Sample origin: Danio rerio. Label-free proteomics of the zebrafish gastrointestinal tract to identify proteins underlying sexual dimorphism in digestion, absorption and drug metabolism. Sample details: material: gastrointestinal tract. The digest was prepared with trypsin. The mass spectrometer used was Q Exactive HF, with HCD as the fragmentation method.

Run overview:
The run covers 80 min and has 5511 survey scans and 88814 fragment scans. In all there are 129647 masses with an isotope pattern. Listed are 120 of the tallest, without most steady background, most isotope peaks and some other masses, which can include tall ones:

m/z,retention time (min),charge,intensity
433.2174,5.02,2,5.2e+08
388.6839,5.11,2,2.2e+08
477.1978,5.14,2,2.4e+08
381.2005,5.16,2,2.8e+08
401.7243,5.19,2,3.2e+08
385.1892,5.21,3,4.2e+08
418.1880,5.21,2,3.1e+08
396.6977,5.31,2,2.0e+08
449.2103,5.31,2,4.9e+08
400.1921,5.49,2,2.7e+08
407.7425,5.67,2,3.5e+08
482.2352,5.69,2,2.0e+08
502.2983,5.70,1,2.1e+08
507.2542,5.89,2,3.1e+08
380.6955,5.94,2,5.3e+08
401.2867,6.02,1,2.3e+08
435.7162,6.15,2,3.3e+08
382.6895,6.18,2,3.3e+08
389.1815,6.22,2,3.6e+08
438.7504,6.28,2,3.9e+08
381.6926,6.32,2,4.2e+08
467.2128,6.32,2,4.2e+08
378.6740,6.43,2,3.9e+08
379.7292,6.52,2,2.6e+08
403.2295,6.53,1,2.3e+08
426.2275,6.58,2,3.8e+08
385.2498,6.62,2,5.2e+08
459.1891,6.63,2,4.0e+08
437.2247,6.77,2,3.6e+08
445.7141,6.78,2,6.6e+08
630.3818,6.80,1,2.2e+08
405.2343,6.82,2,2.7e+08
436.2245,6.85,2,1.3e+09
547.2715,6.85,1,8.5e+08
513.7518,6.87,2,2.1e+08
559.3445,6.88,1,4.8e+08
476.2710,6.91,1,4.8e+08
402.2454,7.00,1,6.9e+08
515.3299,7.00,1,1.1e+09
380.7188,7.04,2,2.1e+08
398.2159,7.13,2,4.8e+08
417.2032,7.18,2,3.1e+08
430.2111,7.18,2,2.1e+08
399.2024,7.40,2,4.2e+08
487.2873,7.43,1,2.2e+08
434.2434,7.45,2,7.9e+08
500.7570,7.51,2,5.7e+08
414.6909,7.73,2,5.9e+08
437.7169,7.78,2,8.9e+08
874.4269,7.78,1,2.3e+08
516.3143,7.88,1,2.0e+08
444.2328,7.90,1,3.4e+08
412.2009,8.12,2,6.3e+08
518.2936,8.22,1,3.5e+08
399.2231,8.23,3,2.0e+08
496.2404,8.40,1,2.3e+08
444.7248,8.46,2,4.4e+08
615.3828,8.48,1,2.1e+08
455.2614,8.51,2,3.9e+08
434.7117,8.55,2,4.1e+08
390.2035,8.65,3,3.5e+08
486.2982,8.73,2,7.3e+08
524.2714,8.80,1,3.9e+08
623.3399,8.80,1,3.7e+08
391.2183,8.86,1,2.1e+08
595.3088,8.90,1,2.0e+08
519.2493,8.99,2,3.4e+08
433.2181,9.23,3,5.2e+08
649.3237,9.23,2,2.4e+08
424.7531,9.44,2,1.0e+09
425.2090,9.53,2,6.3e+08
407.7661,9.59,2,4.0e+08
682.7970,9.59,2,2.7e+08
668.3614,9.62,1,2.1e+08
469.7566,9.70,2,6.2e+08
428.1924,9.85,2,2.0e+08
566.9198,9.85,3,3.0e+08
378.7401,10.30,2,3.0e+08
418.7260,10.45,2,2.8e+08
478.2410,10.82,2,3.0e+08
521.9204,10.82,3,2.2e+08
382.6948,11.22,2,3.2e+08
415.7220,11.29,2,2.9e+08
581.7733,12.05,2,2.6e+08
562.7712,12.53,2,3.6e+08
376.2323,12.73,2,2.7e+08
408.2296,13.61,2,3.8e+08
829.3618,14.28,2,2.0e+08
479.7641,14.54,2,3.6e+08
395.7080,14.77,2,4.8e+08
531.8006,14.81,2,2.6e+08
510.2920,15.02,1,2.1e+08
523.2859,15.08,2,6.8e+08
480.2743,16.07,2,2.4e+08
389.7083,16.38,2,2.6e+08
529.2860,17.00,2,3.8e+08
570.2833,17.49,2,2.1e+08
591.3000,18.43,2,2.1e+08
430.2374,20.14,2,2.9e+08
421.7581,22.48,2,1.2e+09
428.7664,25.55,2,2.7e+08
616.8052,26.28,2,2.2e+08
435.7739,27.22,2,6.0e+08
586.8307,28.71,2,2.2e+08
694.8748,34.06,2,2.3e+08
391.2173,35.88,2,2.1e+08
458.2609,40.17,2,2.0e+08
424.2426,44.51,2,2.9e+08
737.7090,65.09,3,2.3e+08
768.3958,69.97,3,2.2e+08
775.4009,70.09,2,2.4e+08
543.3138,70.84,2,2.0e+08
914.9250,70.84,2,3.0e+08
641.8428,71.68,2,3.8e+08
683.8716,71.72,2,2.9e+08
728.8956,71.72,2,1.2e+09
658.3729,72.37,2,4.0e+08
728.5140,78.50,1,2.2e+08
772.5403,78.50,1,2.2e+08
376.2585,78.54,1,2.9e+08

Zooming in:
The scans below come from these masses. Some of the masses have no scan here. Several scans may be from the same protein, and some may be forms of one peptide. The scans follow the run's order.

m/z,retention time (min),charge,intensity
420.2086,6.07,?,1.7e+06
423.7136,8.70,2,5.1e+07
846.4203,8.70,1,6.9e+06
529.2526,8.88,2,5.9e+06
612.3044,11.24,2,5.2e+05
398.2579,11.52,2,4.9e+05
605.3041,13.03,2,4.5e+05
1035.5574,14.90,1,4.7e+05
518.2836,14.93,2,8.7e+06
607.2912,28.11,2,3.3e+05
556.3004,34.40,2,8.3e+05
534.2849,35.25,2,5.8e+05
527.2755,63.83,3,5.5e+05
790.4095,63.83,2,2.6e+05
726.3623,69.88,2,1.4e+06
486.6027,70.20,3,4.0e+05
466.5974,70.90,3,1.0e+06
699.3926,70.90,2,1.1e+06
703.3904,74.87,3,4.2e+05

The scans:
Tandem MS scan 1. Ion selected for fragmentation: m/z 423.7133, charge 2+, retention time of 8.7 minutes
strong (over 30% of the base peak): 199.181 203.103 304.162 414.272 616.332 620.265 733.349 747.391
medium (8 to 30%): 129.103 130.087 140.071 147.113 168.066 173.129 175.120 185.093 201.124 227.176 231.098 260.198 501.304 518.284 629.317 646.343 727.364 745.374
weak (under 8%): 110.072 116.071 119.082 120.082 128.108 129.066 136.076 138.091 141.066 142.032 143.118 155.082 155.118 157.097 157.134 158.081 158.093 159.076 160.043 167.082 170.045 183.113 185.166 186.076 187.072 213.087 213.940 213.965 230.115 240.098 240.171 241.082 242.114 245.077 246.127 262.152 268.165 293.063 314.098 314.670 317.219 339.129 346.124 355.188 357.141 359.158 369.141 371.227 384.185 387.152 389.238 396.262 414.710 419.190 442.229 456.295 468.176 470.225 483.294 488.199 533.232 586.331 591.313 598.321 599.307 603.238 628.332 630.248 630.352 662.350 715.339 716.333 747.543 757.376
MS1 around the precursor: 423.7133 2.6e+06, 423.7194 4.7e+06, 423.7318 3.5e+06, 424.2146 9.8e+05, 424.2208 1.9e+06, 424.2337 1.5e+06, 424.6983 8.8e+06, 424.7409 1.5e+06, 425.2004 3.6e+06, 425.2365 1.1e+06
Possible sequences:
#1 TEDSPGLK: 99%
Source protein: Protein transport protein Sec61 subunit beta (sec61b, Q6DGH3)
Assignments: y1 147.11, y2 260.20, y3 317.22, y4 414.27, y5 501.30, y6 616.33, y7 745.37, b2 231.10, b3 346.12, y1-H2O 129.10, y1-NH3 130.09, y4-H2O 396.26, y5-H2O 483.29, y6-H2O 598.32, y6-NH3 599.31, y7-H2O 727.36, b2-H2O 213.09, a2 203.10, precursor-H2O^2+ 414.71, SPG internal 242.11, PGL internal 268.17, DSPG internal 357.14

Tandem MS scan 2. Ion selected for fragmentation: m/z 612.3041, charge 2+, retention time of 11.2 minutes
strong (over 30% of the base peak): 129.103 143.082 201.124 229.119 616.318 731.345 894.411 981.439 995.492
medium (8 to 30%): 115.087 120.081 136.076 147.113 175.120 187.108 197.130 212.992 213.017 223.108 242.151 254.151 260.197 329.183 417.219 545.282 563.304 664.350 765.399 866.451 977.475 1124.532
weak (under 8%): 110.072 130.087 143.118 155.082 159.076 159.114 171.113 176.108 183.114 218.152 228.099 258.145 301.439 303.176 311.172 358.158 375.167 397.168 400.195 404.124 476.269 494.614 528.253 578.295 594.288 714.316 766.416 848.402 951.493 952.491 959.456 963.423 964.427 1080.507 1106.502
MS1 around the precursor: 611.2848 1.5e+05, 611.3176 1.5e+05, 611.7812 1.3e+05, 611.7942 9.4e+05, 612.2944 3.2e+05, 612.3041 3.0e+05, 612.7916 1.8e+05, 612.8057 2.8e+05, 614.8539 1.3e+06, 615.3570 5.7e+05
Possible sequences:
#1 VEETTTSSELK: 99%
Source protein: Prostaglandin reductase 2 (ptgr2, Q6DEI9)
Assignments: y1 147.11, y2 260.20, y4 476.27, y5 563.30, y6 664.35, y7 765.40, y8 866.45, y9 995.49, y10 1124.53, b2 229.12, b3 358.16, y1-H2O 129.10, y1-NH3 130.09, y9-H2O 977.48, a2 201.12

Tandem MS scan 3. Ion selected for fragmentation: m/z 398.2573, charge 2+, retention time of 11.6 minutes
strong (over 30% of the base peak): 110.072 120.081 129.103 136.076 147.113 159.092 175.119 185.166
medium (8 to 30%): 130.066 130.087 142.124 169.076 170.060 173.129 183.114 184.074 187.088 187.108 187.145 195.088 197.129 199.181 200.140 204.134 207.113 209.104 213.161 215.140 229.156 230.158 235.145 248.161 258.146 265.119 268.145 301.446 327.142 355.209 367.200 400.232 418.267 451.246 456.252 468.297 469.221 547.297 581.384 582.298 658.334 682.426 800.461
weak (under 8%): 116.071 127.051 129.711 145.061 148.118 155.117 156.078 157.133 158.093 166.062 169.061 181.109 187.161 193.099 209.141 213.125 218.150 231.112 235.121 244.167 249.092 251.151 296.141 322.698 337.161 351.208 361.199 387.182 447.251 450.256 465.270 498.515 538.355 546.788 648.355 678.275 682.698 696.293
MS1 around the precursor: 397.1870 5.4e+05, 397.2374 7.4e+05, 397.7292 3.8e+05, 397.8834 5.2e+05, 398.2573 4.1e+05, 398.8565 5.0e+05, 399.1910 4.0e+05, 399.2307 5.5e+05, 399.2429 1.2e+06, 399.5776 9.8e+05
Possible sequences:
#1 ITIIHAK: 98%
Source protein: Decorin (dcn, Q803T1)
Assignments: y1 147.11, y2 218.15, y3 355.21, y4 468.30, y5 581.38, y6 682.43, b2 215.14, y1-H2O 129.10, y1-NH3 130.09, y2-H2O 200.14, b2-H2O 197.13, a2 187.15, immonium H 110.07, y1 isotope 148.12

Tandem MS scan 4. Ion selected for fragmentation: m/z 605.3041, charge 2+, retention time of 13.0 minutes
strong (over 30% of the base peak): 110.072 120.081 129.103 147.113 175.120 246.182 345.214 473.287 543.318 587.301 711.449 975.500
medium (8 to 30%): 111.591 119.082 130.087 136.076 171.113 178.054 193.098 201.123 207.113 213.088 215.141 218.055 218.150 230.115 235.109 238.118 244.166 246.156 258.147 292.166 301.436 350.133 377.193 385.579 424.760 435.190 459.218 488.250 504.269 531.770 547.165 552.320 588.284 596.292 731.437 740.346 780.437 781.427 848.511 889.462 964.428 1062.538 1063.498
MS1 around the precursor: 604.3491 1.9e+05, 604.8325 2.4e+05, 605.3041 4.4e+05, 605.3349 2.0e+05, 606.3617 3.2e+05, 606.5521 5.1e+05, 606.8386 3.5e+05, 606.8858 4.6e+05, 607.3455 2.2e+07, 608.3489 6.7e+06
Possible sequences:
#1 FSDEKVEEVK: 99%
Source protein: Solute carrier family 15 member 4 (slc15a4, A0A0R4ICA5)
Assignments: y1 147.11, y2 246.18, y4 504.27, y6 731.44, y8 975.50, y8^2+ 488.25, y9 1062.54, y9^2+ 531.77, b2 235.11, b3 350.13, b8 964.43, b9 1063.50, y1-H2O 129.10, y1-NH3 130.09, a2 207.11, precursor-H2O^2+ 596.29, immonium F 120.08

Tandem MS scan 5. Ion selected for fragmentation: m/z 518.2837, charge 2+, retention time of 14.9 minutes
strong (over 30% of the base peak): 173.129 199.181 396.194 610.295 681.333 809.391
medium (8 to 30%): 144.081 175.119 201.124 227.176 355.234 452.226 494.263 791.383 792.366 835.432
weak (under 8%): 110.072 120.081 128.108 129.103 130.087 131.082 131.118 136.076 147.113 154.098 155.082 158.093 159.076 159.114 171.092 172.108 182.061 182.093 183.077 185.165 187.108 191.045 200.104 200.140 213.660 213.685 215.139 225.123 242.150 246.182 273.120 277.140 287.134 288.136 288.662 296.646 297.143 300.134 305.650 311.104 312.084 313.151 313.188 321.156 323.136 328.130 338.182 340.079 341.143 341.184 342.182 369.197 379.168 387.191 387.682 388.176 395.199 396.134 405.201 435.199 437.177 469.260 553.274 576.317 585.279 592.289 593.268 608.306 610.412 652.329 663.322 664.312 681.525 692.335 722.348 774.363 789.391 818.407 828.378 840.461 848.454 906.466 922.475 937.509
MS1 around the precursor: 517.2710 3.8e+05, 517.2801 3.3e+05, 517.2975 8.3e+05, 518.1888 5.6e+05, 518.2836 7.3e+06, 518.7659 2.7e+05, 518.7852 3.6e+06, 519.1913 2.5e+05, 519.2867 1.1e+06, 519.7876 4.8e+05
Possible sequences:
#1 LIQAGTNYR: 99%
Source protein: Mannose-P-dolichol utilization defect 1 protein homolog (mpdu1b, Q6IQH2)
Assignments: y1 175.12, y2 338.18, y3 452.23, y4 553.27, y4^2+ 277.14, y5 610.30, y5^2+ 305.65, y6 681.33, y7 809.39, y7^2+ 405.20, y8 922.48, b2 227.18, b3 355.23, y1-NH3 158.09, y2-NH3 321.16, y3-NH3 435.20, y5-H2O 592.29, y5-NH3 593.27, y5-H2O^2+ 296.65, y6-H2O 663.32, y6-NH3 664.31, y7-H2O 791.38, y7-NH3 792.37, y7-H2O^2+ 396.19, a2 199.18, GT-CO internal 131.08, GT internal 159.08, QA-CO internal 172.11, QA internal 200.10, IQ internal 242.15, GTN internal 273.12, IQA internal 313.19, immonium Y 136.08

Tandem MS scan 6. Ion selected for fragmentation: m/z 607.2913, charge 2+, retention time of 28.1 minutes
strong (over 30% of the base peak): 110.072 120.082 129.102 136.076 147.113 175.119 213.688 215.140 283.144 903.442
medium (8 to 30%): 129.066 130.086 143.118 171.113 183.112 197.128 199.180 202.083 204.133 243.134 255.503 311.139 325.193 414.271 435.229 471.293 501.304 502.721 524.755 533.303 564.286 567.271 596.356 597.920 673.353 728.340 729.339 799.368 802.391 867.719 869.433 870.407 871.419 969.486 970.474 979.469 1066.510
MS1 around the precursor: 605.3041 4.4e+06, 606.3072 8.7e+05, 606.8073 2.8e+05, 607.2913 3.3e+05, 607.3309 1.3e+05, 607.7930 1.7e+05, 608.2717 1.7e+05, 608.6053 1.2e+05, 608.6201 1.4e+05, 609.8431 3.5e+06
Relative to scan 1, the neutral mass is about 367.16 Da heavier. Shared peaks include that scan's y1, y4 and y5.
Possible sequences:
#1 FYTED(+57.02)SPGLK: 75%
Source protein: Protein transport protein Sec61 subunit beta (sec61b, Q6DGH3), if the peptide is right
Assignments: y1 147.11, y4 414.27, y5 501.30, y6 673.35, y7 802.39, y8 903.44, y9 1066.51, b2 311.14, y1-H2O 129.10, y1-NH3 130.09, y9-H2O^2+ 524.76, a2 283.14, GL-CO internal 143.12, GL internal 171.11, immonium F 120.08, immonium Y 136.08

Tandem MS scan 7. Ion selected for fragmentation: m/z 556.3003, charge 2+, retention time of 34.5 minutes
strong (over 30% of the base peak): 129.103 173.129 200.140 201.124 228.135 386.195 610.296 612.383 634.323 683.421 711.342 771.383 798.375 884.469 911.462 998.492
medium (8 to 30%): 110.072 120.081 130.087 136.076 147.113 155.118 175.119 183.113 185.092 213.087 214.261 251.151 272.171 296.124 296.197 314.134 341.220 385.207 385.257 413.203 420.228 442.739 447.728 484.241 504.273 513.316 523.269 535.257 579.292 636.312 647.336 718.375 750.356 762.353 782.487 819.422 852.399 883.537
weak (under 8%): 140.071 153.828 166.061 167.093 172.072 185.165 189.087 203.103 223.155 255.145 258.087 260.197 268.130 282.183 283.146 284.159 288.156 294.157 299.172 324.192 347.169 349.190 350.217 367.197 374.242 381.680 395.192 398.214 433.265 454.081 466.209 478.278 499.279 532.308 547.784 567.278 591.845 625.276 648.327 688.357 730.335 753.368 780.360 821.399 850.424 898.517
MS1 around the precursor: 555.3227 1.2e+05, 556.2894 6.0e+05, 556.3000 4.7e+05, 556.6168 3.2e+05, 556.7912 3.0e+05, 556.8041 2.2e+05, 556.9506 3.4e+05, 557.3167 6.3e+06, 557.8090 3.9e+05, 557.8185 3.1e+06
Possible sequences:
#1 NLLHVDC(+57.02)LK: 99%
Source protein: Mannose-P-dolichol utilization defect 1 protein homolog (mpdu1b, Q6IQH2)
Assignments: y1 147.11, y2 260.20, y3 420.23, y4 535.26, y4^2+ 268.13, y5 634.32, y6 771.38, y6^2+ 386.20, y7 884.47, y7^2+ 442.74, y8^2+ 499.28, b2 228.14, b3 341.22, b4 478.28, b7 852.40, y1-H2O 129.10, y1-NH3 130.09, y6-H2O 753.37, b3-NH3 324.19, a2 200.14, precursor-NH3^2+ 547.78, LHV internal 350.22, immonium H 110.07

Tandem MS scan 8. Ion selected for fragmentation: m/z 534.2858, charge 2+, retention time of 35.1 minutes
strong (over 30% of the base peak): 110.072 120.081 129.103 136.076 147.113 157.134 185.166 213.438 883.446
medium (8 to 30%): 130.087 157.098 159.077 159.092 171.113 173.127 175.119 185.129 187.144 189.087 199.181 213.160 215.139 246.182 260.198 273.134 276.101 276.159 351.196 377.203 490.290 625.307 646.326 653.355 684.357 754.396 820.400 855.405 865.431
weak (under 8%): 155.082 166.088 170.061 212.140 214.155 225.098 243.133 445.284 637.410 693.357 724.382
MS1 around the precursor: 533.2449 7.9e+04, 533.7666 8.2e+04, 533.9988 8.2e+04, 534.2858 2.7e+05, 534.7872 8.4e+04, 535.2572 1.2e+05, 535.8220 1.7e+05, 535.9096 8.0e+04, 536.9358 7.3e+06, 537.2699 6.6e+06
Possible sequences:
#1 AIETYLTEK: 99%
Source protein: Complement component C7 (c7a, A0A8N7UT40)
Assignments: y1 147.11, y2 276.16, y3 377.20, y4 490.29, y5 653.36, y6 754.40, y7 883.45, b2 185.13, y1-H2O 129.10, y1-NH3 130.09, y7-H2O 865.43, a2 157.13, immonium Y 136.08

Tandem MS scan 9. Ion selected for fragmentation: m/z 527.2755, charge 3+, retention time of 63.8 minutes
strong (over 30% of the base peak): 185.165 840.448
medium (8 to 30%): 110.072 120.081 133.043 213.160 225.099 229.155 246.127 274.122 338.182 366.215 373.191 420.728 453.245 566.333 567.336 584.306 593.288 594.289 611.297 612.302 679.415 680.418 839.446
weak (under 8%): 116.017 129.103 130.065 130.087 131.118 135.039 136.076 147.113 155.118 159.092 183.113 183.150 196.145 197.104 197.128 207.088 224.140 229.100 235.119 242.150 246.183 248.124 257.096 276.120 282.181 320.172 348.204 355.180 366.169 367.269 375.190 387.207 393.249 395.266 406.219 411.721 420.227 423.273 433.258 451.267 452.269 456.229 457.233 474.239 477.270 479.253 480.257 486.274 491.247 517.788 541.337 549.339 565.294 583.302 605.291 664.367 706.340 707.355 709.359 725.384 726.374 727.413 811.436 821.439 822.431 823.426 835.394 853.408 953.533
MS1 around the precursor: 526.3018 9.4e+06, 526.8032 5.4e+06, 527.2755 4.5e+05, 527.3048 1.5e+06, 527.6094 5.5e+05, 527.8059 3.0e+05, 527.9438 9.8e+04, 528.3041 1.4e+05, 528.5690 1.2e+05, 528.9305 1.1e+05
Possible sequences:
#1 KLLDAWFTNTQDK: 90%
Source protein: Protein jagunal homolog 1-B (jagn1b, Q1L864)
Assignments: y1 147.11, y4 491.25, y4^2+ 246.13, y5 605.29, y6 706.34, y7 853.41, b5 541.34, b6 727.41, y1-H2O 129.10, y1-NH3 130.09, y7-H2O 835.39, immonium F 120.08, immonium W 159.09

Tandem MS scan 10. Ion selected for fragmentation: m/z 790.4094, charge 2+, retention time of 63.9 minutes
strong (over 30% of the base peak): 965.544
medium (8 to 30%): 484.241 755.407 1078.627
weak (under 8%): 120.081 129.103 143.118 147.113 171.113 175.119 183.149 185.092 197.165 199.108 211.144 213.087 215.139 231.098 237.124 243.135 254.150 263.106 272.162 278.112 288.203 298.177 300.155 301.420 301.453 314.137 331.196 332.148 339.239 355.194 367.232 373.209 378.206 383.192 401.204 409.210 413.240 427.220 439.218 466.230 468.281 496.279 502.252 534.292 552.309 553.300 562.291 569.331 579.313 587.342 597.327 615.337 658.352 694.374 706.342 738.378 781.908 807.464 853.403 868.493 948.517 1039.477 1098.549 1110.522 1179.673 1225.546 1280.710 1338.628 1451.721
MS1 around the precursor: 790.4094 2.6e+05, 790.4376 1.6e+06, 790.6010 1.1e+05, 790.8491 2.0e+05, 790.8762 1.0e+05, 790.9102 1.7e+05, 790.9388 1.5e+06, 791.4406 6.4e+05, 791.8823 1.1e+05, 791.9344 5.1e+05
The same neutral mass as scan 9, at another charge and at about the same time. The peaks in common include scan 9's y1, y6 and y7.
Possible sequences:
#1 KLLDAWFTNTQDK: 90%
Source protein: Protein jagunal homolog 1-B (jagn1b, Q1L864)
Assignments: y1 147.11, y6 706.34, y7 853.40, y8 1039.48, y9 1110.52, y10 1225.55, y11 1338.63, y12 1451.72, y1-H2O 129.10, immonium F 120.08
Further peaks fit a co-eluting peptide: GIETTLPLPPSGELR [z=2] - b2 171.11, y1 175.12, y2 288.20, b3 300.16, b4 401.20, b5 502.25, b6 615.34, y6 658.35, y7 755.41, y8 868.49, y9 965.54, y10 1078.63, y11 1179.67

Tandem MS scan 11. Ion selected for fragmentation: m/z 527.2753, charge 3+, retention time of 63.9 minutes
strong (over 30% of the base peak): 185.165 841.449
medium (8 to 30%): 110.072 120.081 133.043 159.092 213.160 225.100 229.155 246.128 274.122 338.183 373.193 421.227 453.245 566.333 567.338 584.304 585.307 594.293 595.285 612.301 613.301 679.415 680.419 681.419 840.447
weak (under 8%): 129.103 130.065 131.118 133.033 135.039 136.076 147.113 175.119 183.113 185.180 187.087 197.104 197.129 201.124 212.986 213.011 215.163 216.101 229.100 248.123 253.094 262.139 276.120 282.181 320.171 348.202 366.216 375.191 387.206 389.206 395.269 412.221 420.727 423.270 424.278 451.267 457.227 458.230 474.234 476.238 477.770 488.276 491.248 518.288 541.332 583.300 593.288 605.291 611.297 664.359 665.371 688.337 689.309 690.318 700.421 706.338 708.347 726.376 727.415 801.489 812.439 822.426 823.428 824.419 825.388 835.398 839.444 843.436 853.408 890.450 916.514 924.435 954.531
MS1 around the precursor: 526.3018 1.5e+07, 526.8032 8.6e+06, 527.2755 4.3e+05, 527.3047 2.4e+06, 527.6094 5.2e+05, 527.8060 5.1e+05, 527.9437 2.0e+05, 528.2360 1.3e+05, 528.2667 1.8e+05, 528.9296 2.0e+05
Same neutral mass as scan 10, in a different charge state and at about the same time. The peaks in common include scan 10's y1, y6 and y7.
Possible sequences:
#1 KLLDAWFTNTQDK: 90%
Source protein: Protein jagunal homolog 1-B (jagn1b, Q1L864)
Assignments: y1 147.11, y2 262.14, y4 491.25, y4^2+ 246.13, y5 605.29, y6 706.34, y7 853.41, b5 541.33, b6 727.42, b8^2+ 488.28, y1-H2O 129.10, y3-NH3^2+ 187.09, y6-NH3 689.31, y7-H2O 835.40, b12-H2O^2+ 708.35, immonium F 120.08, immonium W 159.09

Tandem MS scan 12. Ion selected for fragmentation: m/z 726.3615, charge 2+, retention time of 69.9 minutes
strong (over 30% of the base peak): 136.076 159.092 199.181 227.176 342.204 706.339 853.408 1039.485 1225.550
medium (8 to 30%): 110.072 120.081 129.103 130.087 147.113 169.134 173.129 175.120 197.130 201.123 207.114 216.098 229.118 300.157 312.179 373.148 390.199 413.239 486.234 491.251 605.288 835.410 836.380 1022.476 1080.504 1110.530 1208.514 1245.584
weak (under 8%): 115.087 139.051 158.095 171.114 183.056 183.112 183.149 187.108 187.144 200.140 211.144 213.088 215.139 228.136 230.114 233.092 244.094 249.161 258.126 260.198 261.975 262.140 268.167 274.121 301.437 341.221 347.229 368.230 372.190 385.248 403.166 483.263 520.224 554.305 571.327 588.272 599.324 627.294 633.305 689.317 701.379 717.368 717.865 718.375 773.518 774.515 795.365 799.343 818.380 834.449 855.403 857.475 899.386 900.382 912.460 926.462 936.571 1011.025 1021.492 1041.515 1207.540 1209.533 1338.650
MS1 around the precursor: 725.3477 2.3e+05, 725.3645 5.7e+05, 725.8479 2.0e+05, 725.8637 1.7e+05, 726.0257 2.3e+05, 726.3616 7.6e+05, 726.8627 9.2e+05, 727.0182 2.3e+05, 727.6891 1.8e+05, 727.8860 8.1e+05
Compared with scan 11, the neutral mass is about 128.10 Da lighter. Shared peaks include scan 11's y1, y2, y4, y5, y6 and y7. Moved by the same mass: scan 11's b5 to 413.24 (b4 here), b6 to 599.32 (b5 here).
Possible sequences:
#1 LLDAWFTNTQDK: 99%
Source protein: Protein jagunal homolog 1-B (jagn1b, Q1L864)
Assignments: y1 147.11, y2 262.14, y3 390.20, y4 491.25, y5 605.29, y6 706.34, y7 853.41, y8 1039.49, y9 1110.53, y10 1225.55, y11 1338.65, b2 227.18, b3 342.20, b4 413.24, b5 599.32, y1-H2O 129.10, y1-NH3 130.09, y3-H2O 372.19, y6-NH3 689.32, y7-NH3 836.38, y10-H2O 1207.54, y10-NH3 1208.51, a2 199.18, a4 385.25, a5 571.33, LD-CO internal 201.12, TN internal 216.10, LD internal 229.12, TQ internal 230.11, QD internal 244.09, AW internal 258.13, LDA internal 300.16, DAW internal 373.15, LDAW internal 486.23, DAWF internal 520.22, immonium F 120.08, immonium W 159.09

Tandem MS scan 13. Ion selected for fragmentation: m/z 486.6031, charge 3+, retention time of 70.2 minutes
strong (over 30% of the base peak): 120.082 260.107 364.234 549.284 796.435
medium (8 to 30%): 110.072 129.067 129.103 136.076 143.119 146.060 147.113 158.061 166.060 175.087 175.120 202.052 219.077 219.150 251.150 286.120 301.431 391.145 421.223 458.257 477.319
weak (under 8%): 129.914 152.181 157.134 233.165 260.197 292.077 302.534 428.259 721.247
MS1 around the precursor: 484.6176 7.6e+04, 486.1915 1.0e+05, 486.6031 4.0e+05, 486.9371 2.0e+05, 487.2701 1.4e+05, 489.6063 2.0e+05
Possible sequences:
#1 LHLIFDGIGAM(+15.99)VR: 90%
Source protein: Glutamine amidotransferase-like class 1 domain-containing protein 3, mitochondrial (gatd3, F1QCN0)
Assignments: y1 175.12, y3 421.22, y5 549.28, b2 251.15, b3 364.23, b4 477.32, b7 796.44, y4-CH4SO 428.26, GA internal 129.07, immonium H 110.07, immonium F 120.08

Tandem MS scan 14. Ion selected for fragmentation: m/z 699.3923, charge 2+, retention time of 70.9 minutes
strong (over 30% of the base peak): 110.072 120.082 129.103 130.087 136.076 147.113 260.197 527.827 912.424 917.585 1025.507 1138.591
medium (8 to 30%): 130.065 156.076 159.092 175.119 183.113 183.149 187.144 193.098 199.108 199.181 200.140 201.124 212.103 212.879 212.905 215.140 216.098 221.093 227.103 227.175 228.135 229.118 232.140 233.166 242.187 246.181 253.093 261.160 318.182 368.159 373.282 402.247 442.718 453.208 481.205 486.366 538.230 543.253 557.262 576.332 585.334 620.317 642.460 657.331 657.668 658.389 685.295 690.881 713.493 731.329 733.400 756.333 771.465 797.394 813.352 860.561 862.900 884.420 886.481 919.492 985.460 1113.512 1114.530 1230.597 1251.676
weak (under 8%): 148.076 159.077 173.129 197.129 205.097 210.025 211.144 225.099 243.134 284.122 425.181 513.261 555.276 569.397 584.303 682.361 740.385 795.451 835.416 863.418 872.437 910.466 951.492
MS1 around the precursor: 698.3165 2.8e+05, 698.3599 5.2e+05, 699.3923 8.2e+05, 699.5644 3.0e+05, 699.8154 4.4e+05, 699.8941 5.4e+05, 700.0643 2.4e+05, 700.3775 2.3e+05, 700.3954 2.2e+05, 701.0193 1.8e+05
Possible sequences:
#1 DLDHGFAGVILIK: 99%
Source protein: F-actin-capping protein subunit beta (capzb, A0A8M3AUB3)
Assignments: y1 147.11, y2 260.20, y3 373.28, y4 486.37, y6 642.46, y7 713.49, y8 860.56, y9 917.59, y10^2+ 527.83, y11^2+ 585.33, b2 229.12, b4 481.21, b5 538.23, b6 685.30, b7 756.33, b8 813.35, b9 912.42, b10 1025.51, b10^2+ 513.26, b11 1138.59, b12 1251.68, y1-H2O 129.10, y1-NH3 130.09, y2-H2O 242.19, y11-H2O^2+ 576.33, a2 201.12, a4 453.21, precursor-NH3^2+ 690.88, IL-CO internal 199.18, GF internal 205.10, DH-CO internal 225.10, IL internal 227.18, AGV internal 228.14, DH internal 253.09, immonium H 110.07, immonium F 120.08

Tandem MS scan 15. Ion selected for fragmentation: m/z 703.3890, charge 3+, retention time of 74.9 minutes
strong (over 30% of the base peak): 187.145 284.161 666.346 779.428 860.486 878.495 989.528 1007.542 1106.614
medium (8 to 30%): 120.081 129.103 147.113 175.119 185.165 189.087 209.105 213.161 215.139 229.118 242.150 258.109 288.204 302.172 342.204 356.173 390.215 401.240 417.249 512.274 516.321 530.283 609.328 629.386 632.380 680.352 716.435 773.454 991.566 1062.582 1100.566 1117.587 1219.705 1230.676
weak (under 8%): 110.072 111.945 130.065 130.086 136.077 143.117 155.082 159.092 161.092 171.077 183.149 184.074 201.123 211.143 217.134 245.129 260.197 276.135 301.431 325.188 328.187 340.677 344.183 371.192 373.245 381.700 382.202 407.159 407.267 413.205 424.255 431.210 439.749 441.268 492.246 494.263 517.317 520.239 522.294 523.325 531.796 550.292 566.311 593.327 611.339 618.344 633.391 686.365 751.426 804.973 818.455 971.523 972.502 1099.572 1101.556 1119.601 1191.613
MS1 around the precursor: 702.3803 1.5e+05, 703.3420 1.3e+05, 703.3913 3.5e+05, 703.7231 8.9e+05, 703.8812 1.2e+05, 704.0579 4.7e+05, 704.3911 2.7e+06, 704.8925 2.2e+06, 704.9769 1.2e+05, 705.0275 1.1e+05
Possible sequences:
#1 AHFPINVVIQESGSLVEIR: 99%
Source protein: Large ribosomal subunit protein uL6 (rpl9, Q6DRM3)
Assignments: y1 175.12, y2 288.20, y3 417.25, y4 516.32, y6 716.44, y7 773.45, y8 860.49, y9 989.53, y10 1117.59, y11 1230.68, b2 209.11, b3 356.17, b5 566.31, b6 680.35, b6^2+ 340.68, b7 779.43, b7^2+ 390.22, b8 878.50, b8^2+ 439.75, b9 991.57, y9-H2O 971.52, y9-NH3 972.50, y10-H2O 1099.57, y10-NH3 1100.57, y10-H2O^2+ 550.29, b7-NH3^2+ 381.70, a7 751.43, PI-CO internal 183.15, VI-CO internal 185.17, SL internal 201.12, PI internal 211.14, VI internal 213.16, FP-CO internal 217.13, VE internal 229.12, IQ internal 242.15, FP internal 245.13, QE internal 258.11, PIN internal 325.19, LVE internal 342.20, IQE internal 371.19, PINV internal 424.26, PINVV internal 523.33, immonium H 110.07, immonium F 120.08

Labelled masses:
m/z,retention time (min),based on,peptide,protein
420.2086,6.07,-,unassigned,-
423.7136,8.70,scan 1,TEDSPGLK,sec61b
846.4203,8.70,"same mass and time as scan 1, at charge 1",TEDSPGLK,sec61b
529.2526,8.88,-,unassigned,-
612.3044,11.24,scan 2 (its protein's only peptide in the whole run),VEETTTSSELK,ptgr2 (rests on one peptide)
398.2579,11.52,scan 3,ITIIHAK,dcn
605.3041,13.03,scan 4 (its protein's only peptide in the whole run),FSDEKVEEVK,slc15a4 (rests on one peptide)
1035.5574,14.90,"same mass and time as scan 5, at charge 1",LIQAGTNYR,mpdu1b
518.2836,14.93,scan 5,LIQAGTNYR,mpdu1b
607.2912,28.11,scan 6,FYTED(+57.02)SPGLK (uncertain),"sec61b, if the peptide is right"
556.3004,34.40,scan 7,NLLHVDC(+57.02)LK,mpdu1b
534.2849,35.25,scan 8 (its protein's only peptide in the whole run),AIETYLTEK,c7a (rests on one peptide)
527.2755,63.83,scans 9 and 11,KLLDAWFTNTQDK,jagn1b
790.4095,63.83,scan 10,KLLDAWFTNTQDK,jagn1b
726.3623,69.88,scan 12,LLDAWFTNTQDK,jagn1b
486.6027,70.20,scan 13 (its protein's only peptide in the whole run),LHLIFDGIGAM(+15.99)VR,gatd3 (rests on one peptide)
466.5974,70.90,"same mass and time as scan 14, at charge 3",DLDHGFAGVILIK,capzb
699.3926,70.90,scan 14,DLDHGFAGVILIK,capzb
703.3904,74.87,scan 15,AHFPINVVIQESGSLVEIR,rpl9

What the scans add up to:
- Scans 5 and 7: 2 peptides of Mannose-P-dolichol utilization defect 1 protein homolog (mpdu1b, Q6IQH2). These scans cover residues 38-46 and 177-185 of its 255 residues.
- Scans 9, 10, 11 and 12: 2 peptides of Protein jagunal homolog 1-B (jagn1b, Q1L864). These scans cover residues 168-180 of its 183 residues.